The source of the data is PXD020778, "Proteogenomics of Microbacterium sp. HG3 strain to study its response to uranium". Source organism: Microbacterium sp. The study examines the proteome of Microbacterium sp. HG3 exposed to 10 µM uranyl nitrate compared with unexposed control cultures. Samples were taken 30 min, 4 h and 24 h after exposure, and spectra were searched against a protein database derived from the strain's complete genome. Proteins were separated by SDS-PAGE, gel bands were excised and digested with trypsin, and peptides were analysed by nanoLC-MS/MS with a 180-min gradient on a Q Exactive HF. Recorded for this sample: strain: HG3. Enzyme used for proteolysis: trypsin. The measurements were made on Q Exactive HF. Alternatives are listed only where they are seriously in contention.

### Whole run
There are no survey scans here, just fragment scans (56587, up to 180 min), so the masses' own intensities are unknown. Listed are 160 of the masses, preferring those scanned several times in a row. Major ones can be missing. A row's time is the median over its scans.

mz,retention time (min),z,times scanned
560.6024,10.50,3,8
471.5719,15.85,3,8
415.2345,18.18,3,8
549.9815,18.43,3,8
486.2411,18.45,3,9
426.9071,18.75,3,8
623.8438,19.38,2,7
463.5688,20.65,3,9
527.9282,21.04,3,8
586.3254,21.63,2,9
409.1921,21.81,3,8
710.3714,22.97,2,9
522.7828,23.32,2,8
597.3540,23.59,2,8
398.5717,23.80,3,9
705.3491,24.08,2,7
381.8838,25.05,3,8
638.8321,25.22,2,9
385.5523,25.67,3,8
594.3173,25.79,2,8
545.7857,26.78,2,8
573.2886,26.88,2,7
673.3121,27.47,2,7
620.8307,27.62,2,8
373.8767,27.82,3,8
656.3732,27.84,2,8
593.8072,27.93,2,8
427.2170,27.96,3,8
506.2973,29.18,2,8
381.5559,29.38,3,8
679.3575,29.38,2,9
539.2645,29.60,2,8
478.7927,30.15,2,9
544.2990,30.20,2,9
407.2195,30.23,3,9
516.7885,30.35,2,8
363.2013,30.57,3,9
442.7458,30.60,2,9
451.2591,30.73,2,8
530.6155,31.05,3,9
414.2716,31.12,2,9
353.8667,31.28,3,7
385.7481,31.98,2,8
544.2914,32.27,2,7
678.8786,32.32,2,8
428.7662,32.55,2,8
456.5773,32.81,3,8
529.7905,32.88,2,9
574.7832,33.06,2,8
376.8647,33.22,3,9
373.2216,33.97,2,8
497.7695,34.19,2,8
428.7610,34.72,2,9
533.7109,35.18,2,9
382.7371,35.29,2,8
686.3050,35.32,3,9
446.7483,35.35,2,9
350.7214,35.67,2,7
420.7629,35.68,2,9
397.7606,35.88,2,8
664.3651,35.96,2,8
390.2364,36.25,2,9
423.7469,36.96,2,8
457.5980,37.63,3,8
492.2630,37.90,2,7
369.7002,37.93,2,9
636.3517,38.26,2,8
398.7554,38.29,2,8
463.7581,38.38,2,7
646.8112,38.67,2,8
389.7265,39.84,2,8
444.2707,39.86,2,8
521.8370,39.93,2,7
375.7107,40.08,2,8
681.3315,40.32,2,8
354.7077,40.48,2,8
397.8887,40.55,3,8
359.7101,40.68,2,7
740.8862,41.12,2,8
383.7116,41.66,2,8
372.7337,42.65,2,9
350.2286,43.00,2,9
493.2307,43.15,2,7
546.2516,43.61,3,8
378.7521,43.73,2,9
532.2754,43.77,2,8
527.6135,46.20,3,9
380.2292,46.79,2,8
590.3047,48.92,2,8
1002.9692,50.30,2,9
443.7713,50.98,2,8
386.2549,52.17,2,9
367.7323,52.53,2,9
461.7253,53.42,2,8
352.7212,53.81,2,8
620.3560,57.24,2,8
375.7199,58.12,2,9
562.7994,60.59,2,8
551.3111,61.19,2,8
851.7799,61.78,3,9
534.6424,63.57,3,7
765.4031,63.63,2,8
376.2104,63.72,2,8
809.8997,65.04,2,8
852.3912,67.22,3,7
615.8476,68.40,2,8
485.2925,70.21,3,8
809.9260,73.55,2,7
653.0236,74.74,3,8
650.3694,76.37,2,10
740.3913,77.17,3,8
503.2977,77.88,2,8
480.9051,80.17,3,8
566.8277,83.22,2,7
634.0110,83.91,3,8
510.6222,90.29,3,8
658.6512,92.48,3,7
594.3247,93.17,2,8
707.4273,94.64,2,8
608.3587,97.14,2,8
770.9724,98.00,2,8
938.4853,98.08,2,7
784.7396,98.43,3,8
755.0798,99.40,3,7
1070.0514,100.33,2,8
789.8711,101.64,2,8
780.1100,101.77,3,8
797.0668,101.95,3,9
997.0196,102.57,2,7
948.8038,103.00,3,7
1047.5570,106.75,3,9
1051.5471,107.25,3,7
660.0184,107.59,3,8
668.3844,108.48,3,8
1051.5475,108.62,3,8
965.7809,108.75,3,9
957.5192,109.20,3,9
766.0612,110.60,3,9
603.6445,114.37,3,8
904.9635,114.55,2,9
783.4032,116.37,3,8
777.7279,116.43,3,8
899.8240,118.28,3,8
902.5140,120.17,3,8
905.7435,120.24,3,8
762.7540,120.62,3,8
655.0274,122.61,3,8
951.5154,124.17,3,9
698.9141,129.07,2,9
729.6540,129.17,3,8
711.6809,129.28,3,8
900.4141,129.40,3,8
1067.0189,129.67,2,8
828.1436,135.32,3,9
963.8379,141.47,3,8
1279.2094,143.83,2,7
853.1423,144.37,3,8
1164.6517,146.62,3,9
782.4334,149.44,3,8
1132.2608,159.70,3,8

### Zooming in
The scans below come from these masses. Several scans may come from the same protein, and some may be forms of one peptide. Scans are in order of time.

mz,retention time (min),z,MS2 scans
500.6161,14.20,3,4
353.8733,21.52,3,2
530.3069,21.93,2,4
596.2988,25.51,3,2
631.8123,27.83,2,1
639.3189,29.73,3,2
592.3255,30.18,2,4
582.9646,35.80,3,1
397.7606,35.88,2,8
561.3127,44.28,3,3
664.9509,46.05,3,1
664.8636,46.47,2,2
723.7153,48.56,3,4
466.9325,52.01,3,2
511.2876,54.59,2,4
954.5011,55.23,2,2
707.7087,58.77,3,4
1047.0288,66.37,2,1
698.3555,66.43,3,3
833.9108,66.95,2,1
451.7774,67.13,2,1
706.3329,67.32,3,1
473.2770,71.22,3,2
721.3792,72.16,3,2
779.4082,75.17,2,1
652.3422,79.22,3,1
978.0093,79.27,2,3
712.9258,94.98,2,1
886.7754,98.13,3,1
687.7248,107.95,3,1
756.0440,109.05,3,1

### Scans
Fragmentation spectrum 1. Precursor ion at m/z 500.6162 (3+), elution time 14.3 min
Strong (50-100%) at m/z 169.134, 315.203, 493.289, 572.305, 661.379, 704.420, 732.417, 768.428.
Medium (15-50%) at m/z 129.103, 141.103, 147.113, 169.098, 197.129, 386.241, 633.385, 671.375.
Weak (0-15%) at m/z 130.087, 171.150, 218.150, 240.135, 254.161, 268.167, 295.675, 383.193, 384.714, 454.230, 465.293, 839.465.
Peak annotations: y1-H2O 129.103, y1-NH3 130.087, internal PA-CO 141.103, y1 147.113, internal PA 169.098, internal PV-CO 169.134, internal PV 197.129, y2 218.150, internal PAA 240.135, b2 254.161, internal APV 268.167, b6++ 295.675, y3 315.203, internal PVAD 383.193, y8++ 384.714, y4 386.241, internal PVADA 454.230, a5 465.293, b5 493.289, y6 572.305, a7 633.385, b7 661.379, y7 671.375, a8 704.420, b8 732.417, y8 768.428, y9 839.465
Top hit: PRPAAPAAPVADAPAK
Conf.: 90%
Other contenders: none close

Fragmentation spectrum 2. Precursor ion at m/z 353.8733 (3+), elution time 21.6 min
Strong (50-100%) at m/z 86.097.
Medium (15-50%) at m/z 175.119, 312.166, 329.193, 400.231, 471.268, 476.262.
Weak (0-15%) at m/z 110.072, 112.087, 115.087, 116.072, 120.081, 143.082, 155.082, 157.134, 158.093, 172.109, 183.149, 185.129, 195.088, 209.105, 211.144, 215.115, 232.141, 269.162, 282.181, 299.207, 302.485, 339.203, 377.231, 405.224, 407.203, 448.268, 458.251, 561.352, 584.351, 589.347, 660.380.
Peak annotations: Imm-L/I 86.097, Imm-H 110.072, Imm-R-NH3 112.087, internal AA-CO 115.087, internal AA 143.082, internal GP 155.082, internal IA-CO 157.134, y1-NH3 158.093, y1 175.119, internal PI-CO 183.149, internal IA 185.129, b2 195.088, internal PI 211.144, y2-NH3 215.115, y2 232.141, internal PIA 282.181, y3-NH3 312.166, y3 329.193, internal GPIA 339.203, a4 377.231, y4 400.231, b4 405.224, a5 448.268, b5-H2O 458.251, y5 471.268, b5 476.262, a6 561.352, y6 584.351, b6 589.347, b7 660.380
Top hit: HGPIAIAAPGR
Conf.: 85%
Other contenders: HGPLAIAAPGR (prob. 10%)
Protein: SIS domain-containing protein (MLI01_00550, A0A4Y4B3V6, Microbacterium maritypicum)

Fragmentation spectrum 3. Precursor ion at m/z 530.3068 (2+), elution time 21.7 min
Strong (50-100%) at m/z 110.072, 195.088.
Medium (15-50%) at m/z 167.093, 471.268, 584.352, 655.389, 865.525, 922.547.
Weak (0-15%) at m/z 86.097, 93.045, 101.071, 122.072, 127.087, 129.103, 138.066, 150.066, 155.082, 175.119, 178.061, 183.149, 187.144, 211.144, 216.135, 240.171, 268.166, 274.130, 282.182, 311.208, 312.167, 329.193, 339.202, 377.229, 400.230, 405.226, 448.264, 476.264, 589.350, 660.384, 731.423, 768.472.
The same neutral mass as scan 2, in a different charge state and at about the same time. Shared peaks include scan 2's b5, b6, b7, y1, y3, y4, y5 and y6.
Peak annotations: Imm-L/I 86.097, Imm-H 110.072, internal GP-CO 127.087, internal GP 155.082, a2 167.093, y1 175.119, internal PI-CO 183.149, b2 195.088, internal PI 211.144, internal GPI 268.166, b3-H2O 274.130, internal PIA 282.182, y3-NH3 312.167, y3 329.193, internal GPIA 339.202, a4 377.229, y4 400.230, b4 405.226, a5 448.264, y5 471.268, b5 476.264, y6 584.352, b6 589.350, y7 655.389, b7 660.384, b8 731.423, y8 768.472, y9 865.525, y10 922.547
Top hit: HGPIAIAAPGR
Conf.: 85%
Other contenders: HGPLAIAAPGR (prob. 10%)
Protein: SIS domain-containing protein (MLI01_00550, A0A4Y4B3V6, Microbacterium maritypicum)

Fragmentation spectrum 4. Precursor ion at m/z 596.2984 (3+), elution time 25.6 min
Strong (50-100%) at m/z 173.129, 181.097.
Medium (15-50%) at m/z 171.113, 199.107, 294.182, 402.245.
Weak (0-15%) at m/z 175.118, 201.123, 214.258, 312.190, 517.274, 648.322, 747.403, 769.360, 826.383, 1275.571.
Peak annotations: internal PT-CO 171.113, a2 173.129, y1 175.118, internal PT-H2O 181.097, internal PT 199.107, b2 201.123, internal IPT-H2O 294.182, internal IPT 312.190, y3 402.245, y4 517.274, y6 769.360, y7 826.383, y12 1275.571
Top hit: SIPTLPSGAHGHDN(deam)NIR
Conf.: 90%
Other contenders: none close
Protein: Transcription termination factor Rho (rho, A0A4Y4B8I8, Microbacterium maritypicum)

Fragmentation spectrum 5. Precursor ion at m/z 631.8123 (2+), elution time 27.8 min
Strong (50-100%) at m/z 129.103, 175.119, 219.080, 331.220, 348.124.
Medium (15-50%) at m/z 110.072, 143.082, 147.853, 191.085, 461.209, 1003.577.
Peak annotations: y1 175.119, a2 191.085, b2 219.080, y2 331.220, b3 348.124, b4 461.209
Top hit: SMELLNEDRR
Conf.: 99%
Other contenders: none close

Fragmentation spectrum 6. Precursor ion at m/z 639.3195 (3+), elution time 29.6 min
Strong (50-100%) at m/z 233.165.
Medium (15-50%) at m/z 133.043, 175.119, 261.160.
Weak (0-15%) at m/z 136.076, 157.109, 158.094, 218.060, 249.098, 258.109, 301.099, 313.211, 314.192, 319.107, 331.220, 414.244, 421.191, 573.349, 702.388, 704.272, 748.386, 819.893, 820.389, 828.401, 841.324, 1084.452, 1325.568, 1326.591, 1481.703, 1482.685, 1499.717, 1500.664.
Peak annotations: Imm-C(cam) 133.043, y1-H2O 157.109, y1-NH3 158.094, y1 175.119, internal C(cam)G 218.060, a2 233.165, internal QE 258.109, b2 261.160, internal C(cam)GT-H2O 301.099, y2-H2O 313.211, y2-NH3 314.192, internal C(cam)GT 319.107, y2 331.220, b3 421.191, y4 573.349, y5 702.388, y12++ 748.386, y13-NH3++ 819.893, y13++ 828.401, b9-NH3 1084.452, b11-NH3 1326.591
Top hit: FIC(cam)GTQEQHLELERR
Conf.: 90%
Other contenders: none close
Protein: 2-amino-3-ketobutyrate coenzyme A ligase (kbl, A0AAD3X5W5, Microbacterium maritypicum)

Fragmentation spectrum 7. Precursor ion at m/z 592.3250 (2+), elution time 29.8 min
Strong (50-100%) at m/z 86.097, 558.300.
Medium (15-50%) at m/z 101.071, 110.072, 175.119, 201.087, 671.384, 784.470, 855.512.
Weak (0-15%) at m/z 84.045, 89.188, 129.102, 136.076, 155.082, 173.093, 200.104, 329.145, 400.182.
Peak annotations: Imm-E-H2O 84.045, Imm-L/I 86.097, Imm-Q 101.071, a2 173.093, y1 175.119, internal QA 200.104, b2 201.087, b3 329.145, b4 400.182, y6 558.300, y7 671.384, y8 784.470, y9 855.512
Top hit: AEQALLPASGAR
Conf.: 99%
Other contenders: none close
Protein: SIS domain-containing protein (MLI01_00550, A0A4Y4B3V6, Microbacterium maritypicum)

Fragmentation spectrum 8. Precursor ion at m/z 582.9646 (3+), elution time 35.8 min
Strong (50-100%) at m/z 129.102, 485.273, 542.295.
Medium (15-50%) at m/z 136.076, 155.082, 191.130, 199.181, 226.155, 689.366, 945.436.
Peak annotations: internal GP 155.082, a2 199.181, internal PK 226.155, y5 485.273, y6 542.295, y7 689.366, b8 945.436
Top hit: LLHEHGEELFGPPKGS
Conf.: 90%
Other contenders: none close

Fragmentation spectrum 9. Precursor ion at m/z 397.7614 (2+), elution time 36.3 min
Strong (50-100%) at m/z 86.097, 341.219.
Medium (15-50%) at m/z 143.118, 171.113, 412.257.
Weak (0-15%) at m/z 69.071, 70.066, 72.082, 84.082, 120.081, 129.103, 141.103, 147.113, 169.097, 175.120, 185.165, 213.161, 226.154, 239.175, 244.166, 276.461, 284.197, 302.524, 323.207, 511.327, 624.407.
Peak annotations: Imm-P 70.066, Imm-V 72.082, Imm-K-NH3 84.082, Imm-L/I 86.097, y1-H2O 129.103, internal AP-CO 141.103, a2 143.118, y1 147.113, internal AP 169.097, b2 171.113, internal IV-CO 185.165, internal IV 213.161, y2-H2O 226.154, y2 244.166, b3 284.197, y3-H2O 323.207, y3 341.219, y4 412.257, y5 511.327, y6 624.407
Top hit: GLIVAPPK
Conf.: 99%
Other contenders: none close
Protein: Transcription termination factor Rho (rho, A0A4Y4B8I8, Microbacterium maritypicum)

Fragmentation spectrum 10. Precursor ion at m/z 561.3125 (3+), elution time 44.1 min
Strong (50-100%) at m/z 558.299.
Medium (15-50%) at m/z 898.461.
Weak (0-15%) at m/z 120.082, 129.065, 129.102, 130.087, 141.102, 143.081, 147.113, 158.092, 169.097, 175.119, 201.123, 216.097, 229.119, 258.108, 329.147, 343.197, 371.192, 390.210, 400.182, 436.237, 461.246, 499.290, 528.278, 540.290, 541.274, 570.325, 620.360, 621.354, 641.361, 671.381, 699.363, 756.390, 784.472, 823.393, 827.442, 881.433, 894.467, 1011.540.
Against scan 7, this peptide measures about 498.28 Da heavier. The peaks in common include that scan's y1, y6, y7 and y8. Moved by the same mass: scan 7's b2 to 699.363 (b7 here), b4 to 898.461 (b9 here).
Peak annotations: internal GA 129.065, internal PA-CO 141.102, b2 143.081, y1-NH3 158.092, internal PA 169.097, y1 175.119, internal DL-CO 201.123, internal ASG 216.097, internal DL 229.119, b3 258.108, internal AEQ 329.147, a4 343.197, b4 371.192, y4 390.210, internal AEQA 400.182, y5 461.246, b5 499.290, y6-H2O 540.290, y6-NH3 541.274, y6 558.299, b6 570.325, y7 671.381, b7 699.363, y8 784.472, b9-NH3 881.433, b9 898.461, b10 1011.540
Top hit: AADLKAEQALLPASGAR
Conf.: 99%
Other contenders: none close
Protein: SIS domain-containing protein (MLI01_00550, A0A4Y4B3V6, Microbacterium maritypicum)

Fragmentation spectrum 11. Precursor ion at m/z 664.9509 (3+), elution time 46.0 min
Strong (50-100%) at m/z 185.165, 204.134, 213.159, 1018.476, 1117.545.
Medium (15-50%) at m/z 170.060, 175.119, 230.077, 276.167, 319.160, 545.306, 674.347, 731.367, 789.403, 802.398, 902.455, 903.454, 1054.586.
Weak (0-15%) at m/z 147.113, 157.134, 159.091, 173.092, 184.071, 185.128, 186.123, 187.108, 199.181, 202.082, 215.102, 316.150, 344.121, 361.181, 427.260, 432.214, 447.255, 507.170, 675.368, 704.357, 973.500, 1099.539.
Peak annotations: nothing assigned
Top hit: no reliable match
A peptide near this m/z would explain some peaks: IVVDTAGELAADR/2 at m/z 665.35, with y1 175.119, b2 213.159, y3 361.181, y5 545.306, y6 674.347, y7 731.367, y9 903.454, y10 1018.476, y11 1117.545

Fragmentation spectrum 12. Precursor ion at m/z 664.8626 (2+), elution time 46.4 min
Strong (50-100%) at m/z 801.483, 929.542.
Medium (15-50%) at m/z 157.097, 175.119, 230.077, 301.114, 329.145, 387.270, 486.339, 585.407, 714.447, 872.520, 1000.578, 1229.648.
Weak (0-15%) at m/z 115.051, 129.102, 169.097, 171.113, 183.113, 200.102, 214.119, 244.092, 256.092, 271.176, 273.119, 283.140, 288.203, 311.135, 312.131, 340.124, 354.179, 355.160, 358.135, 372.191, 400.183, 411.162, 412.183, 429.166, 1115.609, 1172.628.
Peak annotations: internal GG 115.051, a2 129.102, b2 157.097, y1 175.119, internal AGA 200.102, b3 214.119, internal GGD 230.077, internal GDA 244.092, y2-NH3 271.176, y2 288.203, internal GGDA 301.114, b4-H2O 311.135, b4 329.145, a5 372.191, y3 387.270, b5 400.183, y4 486.339, y5 585.407, y6 714.447, y7 801.483, y8 872.520, y9 929.542, y10 1000.578, y11 1115.609, y12 1172.628, y13 1229.648
Top hit: VGGDAGASEVVVLR
Conf.: 99%
Other contenders: none close
Protein: Glucose-6-phosphate dehydrogenase assembly protein OpcA (NMQ05_08020, A0ACD4BA87, Microbacterium maritypicum)

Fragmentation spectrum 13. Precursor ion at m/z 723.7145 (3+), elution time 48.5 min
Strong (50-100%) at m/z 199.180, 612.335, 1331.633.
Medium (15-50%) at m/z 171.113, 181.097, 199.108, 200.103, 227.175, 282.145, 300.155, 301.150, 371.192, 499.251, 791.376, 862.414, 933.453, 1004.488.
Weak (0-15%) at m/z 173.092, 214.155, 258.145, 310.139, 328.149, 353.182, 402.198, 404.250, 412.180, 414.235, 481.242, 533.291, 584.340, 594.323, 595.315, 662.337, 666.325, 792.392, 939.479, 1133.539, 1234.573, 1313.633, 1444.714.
Peak annotations: internal PT-CO 171.113, internal TA 173.092, internal PT-H2O 181.097, internal PT 199.108, a2 199.180, internal AQ 200.103, b2 227.175, y2-H2O 258.145, internal PTT-H2O 282.145, internal PTT 300.155, internal TAQ 301.150, internal PTE-H2O 310.139, internal PTE 328.149, internal PTTA 371.192, internal TTAQ 402.198, y3 404.250, internal TAQL 414.235, internal PTTAQ 499.251, y4 533.291, internal PTTAQL 612.335, y5 662.337, y12++ 666.325, y6 791.376, y7 862.414, y8 933.453, y9 1004.488, y10 1133.539, y11 1234.573, y12 1331.633, y13 1444.714
Top hit: ILPTTAQLPTEAAAEEEKEK
Conf.: 99%
Other contenders: none close

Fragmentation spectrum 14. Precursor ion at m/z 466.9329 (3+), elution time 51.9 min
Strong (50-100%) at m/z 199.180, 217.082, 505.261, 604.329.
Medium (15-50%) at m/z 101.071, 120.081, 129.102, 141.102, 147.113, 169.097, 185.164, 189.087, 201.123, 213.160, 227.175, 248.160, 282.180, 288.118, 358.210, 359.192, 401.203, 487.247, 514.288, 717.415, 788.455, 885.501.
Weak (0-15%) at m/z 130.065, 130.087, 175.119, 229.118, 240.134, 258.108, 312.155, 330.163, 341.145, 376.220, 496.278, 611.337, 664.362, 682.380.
Peak annotations: Imm-Q 101.071, y1-H2O 129.102, y1-NH3 130.087, internal AP-CO 141.102, y1 147.113, internal AP 169.097, internal LV-CO 185.164, internal SE-CO 189.087, a2 199.180, internal LS 201.123, internal LV 213.160, internal SE 217.082, b2 227.175, internal VE 229.118, internal APA 240.134, y2 248.160, internal EQ 258.108, internal PAL 282.180, internal SEA 288.118, internal LSE-H2O 312.155, internal LSE 330.163, y3-H2O 358.210, y3-NH3 359.192, y3 376.220, internal LSEA 401.203, y4-H2O 487.247, b5-H2O 496.278, y4 505.261, b5 514.288, y5 604.329, b6 611.337, b7-H2O 664.362, b7 682.380, y6 717.415, y7 788.455, y8 885.501
Top hit: LLSEAPALVEQTK
Conf.: 99%
Other contenders: none close

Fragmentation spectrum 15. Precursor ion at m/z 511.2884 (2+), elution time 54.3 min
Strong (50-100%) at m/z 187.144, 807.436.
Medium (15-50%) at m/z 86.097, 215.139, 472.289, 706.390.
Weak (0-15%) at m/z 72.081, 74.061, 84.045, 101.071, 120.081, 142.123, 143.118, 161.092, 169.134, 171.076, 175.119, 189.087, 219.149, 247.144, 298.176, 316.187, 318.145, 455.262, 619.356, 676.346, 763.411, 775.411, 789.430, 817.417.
Peak annotations: a1 74.061, Imm-L/I 86.097, Imm-F 120.081, internal TS-CO 161.092, internal TS-H2O 171.076, y1 175.119, a2 187.144, internal TS 189.087, b2 215.139, b3-H2O 298.176, b3 316.187, y4-NH3 455.262, y4 472.289, y5 619.356, y6 706.390, y7-H2O 789.430, y7 807.436
Top hit: TLTSFPSIR
Conf.: 99%
Other contenders: none close

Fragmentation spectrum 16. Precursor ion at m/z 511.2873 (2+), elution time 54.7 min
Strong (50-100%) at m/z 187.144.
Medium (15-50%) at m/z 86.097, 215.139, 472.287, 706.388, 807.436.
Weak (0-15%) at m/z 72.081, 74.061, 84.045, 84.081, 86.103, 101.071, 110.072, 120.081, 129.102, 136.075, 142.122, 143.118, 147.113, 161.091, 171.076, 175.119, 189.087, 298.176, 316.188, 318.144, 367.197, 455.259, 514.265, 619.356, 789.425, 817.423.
The same precursor as scan 15 and at about the same time. Recurring here: that scan's b2, b3, y1, y4, y5, y6 and y7.
Peak annotations: a1 74.061, Imm-L/I 86.097, Imm-F 120.081, internal TS-CO 161.091, internal TS-H2O 171.076, y1 175.119, a2 187.144, internal TS 189.087, b2 215.139, b3-H2O 298.176, b3 316.188, y4-NH3 455.259, y4 472.287, y5 619.356, y6 706.388, y7-H2O 789.425, y7 807.436
Top hit: TLTSFPSIR
Conf.: 99%
Other contenders: none close

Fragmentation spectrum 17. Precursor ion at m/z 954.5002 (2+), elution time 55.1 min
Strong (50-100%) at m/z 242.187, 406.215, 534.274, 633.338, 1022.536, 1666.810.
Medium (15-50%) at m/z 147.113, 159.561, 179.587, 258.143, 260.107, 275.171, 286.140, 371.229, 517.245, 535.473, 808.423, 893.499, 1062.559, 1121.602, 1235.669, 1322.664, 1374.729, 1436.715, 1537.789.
Peak annotations: y1 147.113, b2 242.187, y2-NH3 258.143, internal QM 260.107, y2 275.171, b3 371.229, y3 406.215, y4-NH3 517.245, y4 534.274, y5 633.338, b14-H2O++ 808.423, y7 893.499, y8 1022.536, y9 1121.602, y11 1322.664, b12 1374.729, y12 1436.715, y13 1537.789, y14 1666.810
Top hit: LKETNSNVEFLVQMQK
Conf.: 99%
Other contenders: none close
Protein: Transcription termination factor Rho (rho, A0A4Y4B8I8, Microbacterium maritypicum)

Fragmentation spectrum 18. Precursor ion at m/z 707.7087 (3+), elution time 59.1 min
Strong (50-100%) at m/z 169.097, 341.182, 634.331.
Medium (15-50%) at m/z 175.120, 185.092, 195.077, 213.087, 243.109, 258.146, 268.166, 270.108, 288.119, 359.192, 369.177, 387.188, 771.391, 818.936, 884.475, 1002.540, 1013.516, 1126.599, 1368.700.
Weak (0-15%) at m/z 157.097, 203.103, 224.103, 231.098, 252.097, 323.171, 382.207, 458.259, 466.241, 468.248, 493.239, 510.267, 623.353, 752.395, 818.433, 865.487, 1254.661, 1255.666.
Peak annotations: internal GV 157.097, internal PA 169.097, y1 175.120, a2 203.103, b2-H2O 213.087, b2 231.098, internal NQ 243.109, internal TGV 258.146, internal VPA 268.166, b3-H2O 270.108, b3 288.119, a4 359.192, b4-H2O 369.177, internal PAVN 382.207, b4 387.188, y3 466.241, b5-H2O 468.248, internal PAVNQ 510.267, internal PAVNQI 623.353, y5 634.331, y6 771.391, y14++ 818.433, y14++ M+1 818.936, y7 884.475, y8 1013.516, y9 1126.599, y10 1254.661, y10 M+1 1255.666, y11 1368.700
Top hit: ETGVVPAVNQIELHPAYQR
Conf.: 99%
Other contenders: none close

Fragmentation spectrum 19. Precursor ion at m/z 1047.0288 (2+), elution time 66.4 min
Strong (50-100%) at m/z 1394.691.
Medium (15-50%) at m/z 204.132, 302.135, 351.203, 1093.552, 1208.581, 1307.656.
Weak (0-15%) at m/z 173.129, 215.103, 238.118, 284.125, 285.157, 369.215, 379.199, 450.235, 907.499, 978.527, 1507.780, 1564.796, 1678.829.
Peak annotations: y2 204.132, b2 215.103, b3-H2O 284.125, internal ING 285.157, b3 302.135, y3 351.203, y8 907.499, y9 978.527, y10 1093.552, y11 1208.581, y12 1307.656, y13 1394.691, y14 1507.780, y15 1564.796, y16 1678.829
Top hit: VDSINGLSVDDAATRVEFGK
Conf.: 99%
Other contenders: none close
Protein: Transcription termination factor Rho (rho, A0A4Y4B8I8, Microbacterium maritypicum)

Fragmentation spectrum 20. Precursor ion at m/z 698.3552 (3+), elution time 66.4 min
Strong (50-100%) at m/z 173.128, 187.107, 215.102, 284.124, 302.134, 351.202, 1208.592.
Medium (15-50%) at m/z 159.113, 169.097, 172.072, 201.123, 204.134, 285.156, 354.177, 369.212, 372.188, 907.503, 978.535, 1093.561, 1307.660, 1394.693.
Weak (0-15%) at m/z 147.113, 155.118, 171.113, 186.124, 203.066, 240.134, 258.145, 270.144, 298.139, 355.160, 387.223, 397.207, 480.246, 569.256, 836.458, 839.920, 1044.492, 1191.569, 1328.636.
Same neutral mass as scan 19, at another charge and at about the same time. Recurring here: that scan's y2, y3, y8, y9, y10, y11, y12 and y13.
Peak annotations: y1 147.113, internal GL 171.113, internal NG 172.072, internal SI-CO 173.128, y2-H2O 186.124, a2 187.107, internal SI 201.123, internal DS 203.066, y2 204.134, b2 215.102, internal GLS-H2O 240.134, internal GLS 258.145, b3-H2O 284.124, internal ING 285.156, b3 302.134, y3 351.202, internal SING 372.188, b4-H2O 397.207, y4 480.246, b6-NH3 569.256, y7 836.458, y16++ 839.920, y8 907.503, y9 978.535, y10 1093.561, y11-NH3 1191.569, y11 1208.592, y12 1307.660, y13 1394.693
Top hit: VDSINGLSVDDAATRVEFGK
Conf.: 99%
Other contenders: none close
Protein: Transcription termination factor Rho (rho, A0A4Y4B8I8, Microbacterium maritypicum)

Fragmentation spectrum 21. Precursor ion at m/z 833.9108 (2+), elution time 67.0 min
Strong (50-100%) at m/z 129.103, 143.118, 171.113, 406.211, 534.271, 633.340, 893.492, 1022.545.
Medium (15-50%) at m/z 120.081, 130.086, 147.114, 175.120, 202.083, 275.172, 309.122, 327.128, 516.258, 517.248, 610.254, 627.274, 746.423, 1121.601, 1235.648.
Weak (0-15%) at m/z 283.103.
Compared with scan 17, the neutral mass is about 241.18 Da lighter. The peaks in common include that scan's y1, y2, y3, y4, y5, y7, y8 and y9.
Peak annotations: Imm-F 120.081, y1-H2O 129.103, y1-NH3 130.086, y1 147.114, internal NS 202.083, y2 275.172, b3-H2O 327.128, y3 406.211, y4-H2O 516.258, y4-NH3 517.248, y4 534.271, b6-H2O 627.274, y5 633.340, y6 746.423, y7 893.492, y8 1022.545, y9 1121.601, y10 1235.648
Top hit: ETNSNVEFLVQMQK
Conf.: 99%
Other contenders: none close
Protein: Transcription termination factor Rho (rho, A0A4Y4B8I8, Microbacterium maritypicum)

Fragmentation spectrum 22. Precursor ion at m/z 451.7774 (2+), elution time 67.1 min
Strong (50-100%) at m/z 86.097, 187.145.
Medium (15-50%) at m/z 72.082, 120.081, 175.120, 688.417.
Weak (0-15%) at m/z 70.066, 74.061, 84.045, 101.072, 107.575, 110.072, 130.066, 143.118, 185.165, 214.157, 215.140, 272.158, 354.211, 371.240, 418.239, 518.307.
Peak annotations: Imm-P 70.066, Imm-V 72.082, a1 74.061, Imm-L/I 86.097, Imm-F 120.081, y1 175.120, a2 187.145, b2 215.140, b3 272.158, y3-NH3 354.211, y3 371.240, y4 518.307, y6 688.417
Top hit: TLGLFPVR
Conf.: 99%
Other contenders: none close
Protein: YihY/virulence factor BrkB family protein (PWF71_05480, A0AAJ6AQJ7, Microbacterium maritypicum)

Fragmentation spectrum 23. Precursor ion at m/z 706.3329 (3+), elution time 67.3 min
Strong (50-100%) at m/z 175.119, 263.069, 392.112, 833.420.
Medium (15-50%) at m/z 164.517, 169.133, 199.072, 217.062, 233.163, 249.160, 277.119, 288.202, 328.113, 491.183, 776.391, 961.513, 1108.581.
Peak annotations: y1 175.119, b2-CH4SO 199.072, b2 263.069, internal FE 277.119, y2 288.202, b3-CH4SO 328.113, b3 392.112, b4 491.183, y7 776.391, y8 833.420, y9 961.513, y10 1108.581
Top hit: M(ox)DEVIFEEFKGTGNSELR
Conf.: 99%
Other contenders: none close
Protein: Transcription termination factor Rho (rho, A0A4Y4B8I8, Microbacterium maritypicum)

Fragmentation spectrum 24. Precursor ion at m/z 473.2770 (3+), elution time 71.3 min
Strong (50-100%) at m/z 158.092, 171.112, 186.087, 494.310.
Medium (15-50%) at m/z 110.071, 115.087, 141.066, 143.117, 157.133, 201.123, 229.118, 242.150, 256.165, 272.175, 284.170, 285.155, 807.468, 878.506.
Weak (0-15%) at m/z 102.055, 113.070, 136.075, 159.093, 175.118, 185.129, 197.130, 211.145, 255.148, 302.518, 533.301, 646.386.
Peak annotations: Imm-E 102.055, Imm-H 110.071, internal AV-CO 143.117, internal AL-CO 157.133, a2 158.092, internal AV 171.112, internal AL 185.129, b2 186.087, internal LP 211.145, internal AVA 242.150, internal AAL 256.165, y2 284.170, b3 285.155, y4 494.310, y7 807.468, y8 878.506
Top hit: NAVAALAAELPLHK
Conf.: 90%
Other contenders: none close

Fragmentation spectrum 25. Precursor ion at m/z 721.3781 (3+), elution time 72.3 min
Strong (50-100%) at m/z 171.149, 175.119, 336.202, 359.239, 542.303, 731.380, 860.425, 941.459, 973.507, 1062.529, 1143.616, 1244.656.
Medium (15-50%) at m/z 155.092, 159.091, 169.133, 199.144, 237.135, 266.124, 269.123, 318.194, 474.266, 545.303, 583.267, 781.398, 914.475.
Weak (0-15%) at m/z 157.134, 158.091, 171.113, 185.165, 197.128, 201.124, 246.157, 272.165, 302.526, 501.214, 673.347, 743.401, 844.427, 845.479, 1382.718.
Peak annotations: y1-NH3 158.091, Imm-W 159.091, internal GL 171.113, a2 171.149, y1 175.119, b2 199.144, internal VH 237.135, y2 246.157, internal HQ 266.124, b3-H2O 318.194, b3 336.202, y3 359.239, y4 474.266, y5 545.303, y6 731.380, b7 781.398, y7 860.425, y8 973.507, y10 1143.616, y11 1244.656
Top hit: VVHQSMVHTGLLEWADIAR
Conf.: 99%
Other contenders: none close

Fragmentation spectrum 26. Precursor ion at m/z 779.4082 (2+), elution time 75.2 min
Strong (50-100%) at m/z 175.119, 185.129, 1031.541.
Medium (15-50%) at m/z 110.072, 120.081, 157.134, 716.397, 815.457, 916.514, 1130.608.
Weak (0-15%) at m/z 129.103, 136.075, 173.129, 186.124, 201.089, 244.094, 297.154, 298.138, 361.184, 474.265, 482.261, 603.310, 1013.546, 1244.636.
Peak annotations: a2 157.134, y1 175.119, b2 185.129, internal AE 201.089, internal EN 244.094, y3 361.184, y4 474.265, y5 603.310, y6 716.397, y7 815.457, y8 916.514, y9 1031.541, y10 1130.608
Top hit: LAENVDTVIEIADR
Conf.: 99%
Other contenders: none close

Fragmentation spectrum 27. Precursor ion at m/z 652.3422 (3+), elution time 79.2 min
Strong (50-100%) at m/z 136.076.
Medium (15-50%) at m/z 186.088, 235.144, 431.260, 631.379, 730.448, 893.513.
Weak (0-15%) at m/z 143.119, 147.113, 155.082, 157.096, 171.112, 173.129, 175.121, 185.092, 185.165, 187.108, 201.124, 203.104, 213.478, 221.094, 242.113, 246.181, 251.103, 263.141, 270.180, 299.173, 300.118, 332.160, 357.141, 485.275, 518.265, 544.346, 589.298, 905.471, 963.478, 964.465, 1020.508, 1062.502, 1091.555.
Peak annotations: Imm-Y 136.076, internal LG-CO 143.119, y1 147.113, internal GP 155.082, internal LG 171.112, internal SL-CO 173.129, b2-H2O 185.092, internal GQ 186.088, internal VS 187.108, internal SL 201.124, b2 203.104, internal GY 221.094, internal VY-CO 235.144, b3-H2O 242.113, y2 246.181, internal VY 263.141, internal LGQ 299.173, internal PSD 300.118, internal GPSD 357.141, y4 431.260, b5-H2O 518.265, y5 544.346, b6-H2O 589.298, y6 631.379, y7 730.448, y8 893.513, b11 1062.502
Top hit: TTGYLAGPSDVYVSLGQVK
Conf.: 90%
Other contenders: none close
Protein: Transcription termination factor Rho (rho, A0A4Y4B8I8, Microbacterium maritypicum)

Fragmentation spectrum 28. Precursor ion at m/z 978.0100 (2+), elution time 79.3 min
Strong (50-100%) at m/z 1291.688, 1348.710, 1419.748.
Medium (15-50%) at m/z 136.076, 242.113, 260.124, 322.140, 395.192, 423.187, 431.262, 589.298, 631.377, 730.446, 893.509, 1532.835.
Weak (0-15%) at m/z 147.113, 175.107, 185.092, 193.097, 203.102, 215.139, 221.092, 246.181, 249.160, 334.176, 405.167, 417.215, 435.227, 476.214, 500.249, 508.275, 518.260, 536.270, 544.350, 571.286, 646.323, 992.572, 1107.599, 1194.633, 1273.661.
The same neutral mass as scan 27, at another charge and at about the same time. Shared peaks include scan 27's b2, y1, y2, y4, y5, y6, y7 and y8.
Peak annotations: Imm-Y 136.076, y1 147.113, a2 175.107, b2-H2O 185.092, internal GY-CO 193.097, b2 203.102, internal GY 221.092, b3-H2O 242.113, y2 246.181, b3 260.124, internal TGY 322.140, internal GYL 334.176, a4 395.192, b4 423.187, y4 431.262, internal TGYL 435.227, a5 508.275, b5-H2O 518.260, b5 536.270, y5 544.350, b6-H2O 589.298, y6 631.377, b7-H2O 646.323, y7 730.446, y8 893.509, y9 992.572, y10 1107.599, y11 1194.633, y12 1291.688, y13 1348.710, y14 1419.748, y15 1532.835
Top hit: TTGYLAGPSDVYVSLGQVK
Conf.: 99%
Other contenders: none close
Protein: Transcription termination factor Rho (rho, A0A4Y4B8I8, Microbacterium maritypicum)

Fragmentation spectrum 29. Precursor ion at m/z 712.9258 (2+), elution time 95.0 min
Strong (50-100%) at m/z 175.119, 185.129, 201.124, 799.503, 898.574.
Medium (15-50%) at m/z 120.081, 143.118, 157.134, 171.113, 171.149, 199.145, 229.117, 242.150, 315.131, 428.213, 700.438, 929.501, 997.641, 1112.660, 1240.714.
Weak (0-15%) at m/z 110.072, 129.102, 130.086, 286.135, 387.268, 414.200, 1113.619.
Peak annotations: a2 157.134, internal VV-CO 171.149, y1 175.119, b2 185.129, internal VV 199.145, b3 242.150, internal AGAD 315.131, y3 387.268, b5 428.213, y6 700.438, y7 799.503, y8 898.574, y9 997.641, y10 1112.660, y12 1240.714
Top hit: LAGADVVVVVDVLR
Conf.: 99%
Other contenders: none close

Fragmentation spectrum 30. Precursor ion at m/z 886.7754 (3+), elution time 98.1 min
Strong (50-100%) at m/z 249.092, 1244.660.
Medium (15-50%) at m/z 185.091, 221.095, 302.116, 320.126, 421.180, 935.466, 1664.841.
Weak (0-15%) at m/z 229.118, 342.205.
Peak annotations: b2-CH4SO 185.091, a2 221.095, internal DL 229.118, b2 249.092, b3-H2O 302.116, b3 320.126, internal PGEH 421.180, y9 935.466, y12 1244.660, y16 1664.841
Top hit: M(ox)TAEGFDLLPGEHPIVPVMFGDAAK
Conf.: 60%
Other contenders: anything else (prob. 40%)
Protein: 2-amino-3-ketobutyrate coenzyme A ligase (kbl, A0AAD3X5W5, Microbacterium maritypicum), if the peptide is right

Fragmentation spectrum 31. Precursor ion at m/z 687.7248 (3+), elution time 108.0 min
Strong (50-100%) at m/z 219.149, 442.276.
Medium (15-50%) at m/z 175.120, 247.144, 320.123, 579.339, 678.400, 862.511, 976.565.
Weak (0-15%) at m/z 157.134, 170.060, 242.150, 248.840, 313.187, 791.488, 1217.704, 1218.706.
Peak annotations: y1 175.120, a2 219.149, internal QL 242.150, b2 247.144, internal LAQ 313.187, internal FGD 320.123, y4 442.276, y5 579.339, y6 678.400, y7 791.488, y8 862.511, y9 976.565, y11 1217.704, y11 M+1 1218.706
Top hit: VFGDAGLLAQLNAIVHPAVR
Conf.: 90%
Other contenders: none close

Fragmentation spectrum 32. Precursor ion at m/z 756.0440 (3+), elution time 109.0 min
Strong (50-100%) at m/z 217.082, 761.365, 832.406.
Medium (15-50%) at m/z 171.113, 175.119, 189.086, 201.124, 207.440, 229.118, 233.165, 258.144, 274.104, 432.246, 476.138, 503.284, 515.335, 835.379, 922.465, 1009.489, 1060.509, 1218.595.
Peak annotations: internal VA 171.113, a2 189.086, internal VE-CO 201.124, b2 217.082, internal VE 229.118, y2-H2O 258.144, internal SAD 274.104, y4 432.246, y5 503.284, y7 761.365, y8 832.406, b8 835.379, y10 1060.509, y12 1218.595
Top hit: SEYGVAVEIVSADLAEEAGVEK selected as M+1
Conf.: 90%
Other contenders: none close

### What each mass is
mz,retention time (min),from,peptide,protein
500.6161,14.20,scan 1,PRPAAPAAPVADAPAK,-
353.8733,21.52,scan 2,HGPIAIAAPGR,SIS domain-containing protein (A0A4Y4B3V6)
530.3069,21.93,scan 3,HGPIAIAAPGR,SIS domain-containing protein (A0A4Y4B3V6)
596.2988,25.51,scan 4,SIPTLPSGAHGHDN(deam)NIR,rho
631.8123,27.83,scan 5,SMELLNEDRR,-
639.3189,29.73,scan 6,FIC(cam)GTQEQHLELERR,kbl
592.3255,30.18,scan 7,AEQALLPASGAR,SIS domain-containing protein (A0A4Y4B3V6)
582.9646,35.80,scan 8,LLHEHGEELFGPPKGS,-
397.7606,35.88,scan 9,GLIVAPPK,rho
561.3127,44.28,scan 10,AADLKAEQALLPASGAR,SIS domain-containing protein (A0A4Y4B3V6)
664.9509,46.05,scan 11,unknown,-
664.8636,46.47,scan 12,VGGDAGASEVVVLR,Glucose-6-phosphate dehydrogenase assembly protein OpcA (A0ACD4BA87)
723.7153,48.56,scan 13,ILPTTAQLPTEAAAEEEKEK,-
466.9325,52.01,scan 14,LLSEAPALVEQTK,-
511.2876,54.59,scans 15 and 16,TLTSFPSIR,-
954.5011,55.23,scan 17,LKETNSNVEFLVQMQK,rho
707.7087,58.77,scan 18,ETGVVPAVNQIELHPAYQR,-
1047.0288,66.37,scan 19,VDSINGLSVDDAATRVEFGK,rho
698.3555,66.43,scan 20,VDSINGLSVDDAATRVEFGK,rho
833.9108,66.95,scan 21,ETNSNVEFLVQMQK,rho
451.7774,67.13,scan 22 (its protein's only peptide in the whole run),TLGLFPVR,YihY/virulence factor BrkB family protein (A0AAJ6AQJ7) (rests on one peptide)
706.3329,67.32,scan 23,M(ox)DEVIFEEFKGTGNSELR,rho
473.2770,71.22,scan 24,NAVAALAAELPLHK,-
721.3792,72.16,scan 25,VVHQSMVHTGLLEWADIAR,-
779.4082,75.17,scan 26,LAENVDTVIEIADR,-
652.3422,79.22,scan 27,TTGYLAGPSDVYVSLGQVK,rho
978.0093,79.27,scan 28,TTGYLAGPSDVYVSLGQVK,rho
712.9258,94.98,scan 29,LAGADVVVVVDVLR,-
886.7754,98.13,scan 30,M(ox)TAEGFDLLPGEHPIVPVMFGDAAK (uncertain),"kbl, if the peptide is right"
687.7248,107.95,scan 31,VFGDAGLLAQLNAIVHPAVR,-
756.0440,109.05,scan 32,SEYGVAVEIVSADLAEEAGVEK selected as M+1,-

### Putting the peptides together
- Scans 2, 3, 7 and 10: 3 peptides of SIS domain-containing protein (MLI01_00550, A0A4Y4B3V6, Microbacterium maritypicum). These scans cover residues 24-40 and 222-232 of its 298 residues.
- Scans 4, 9, 17, 19, 20, 21, 23, 27 and 28: 7 peptides of Transcription termination factor Rho (rho, A0A4Y4B8I8, Microbacterium maritypicum). These scans cover residues 268-286, 320-339, 375-382, 528-545 and 604-636 of its 636 residues.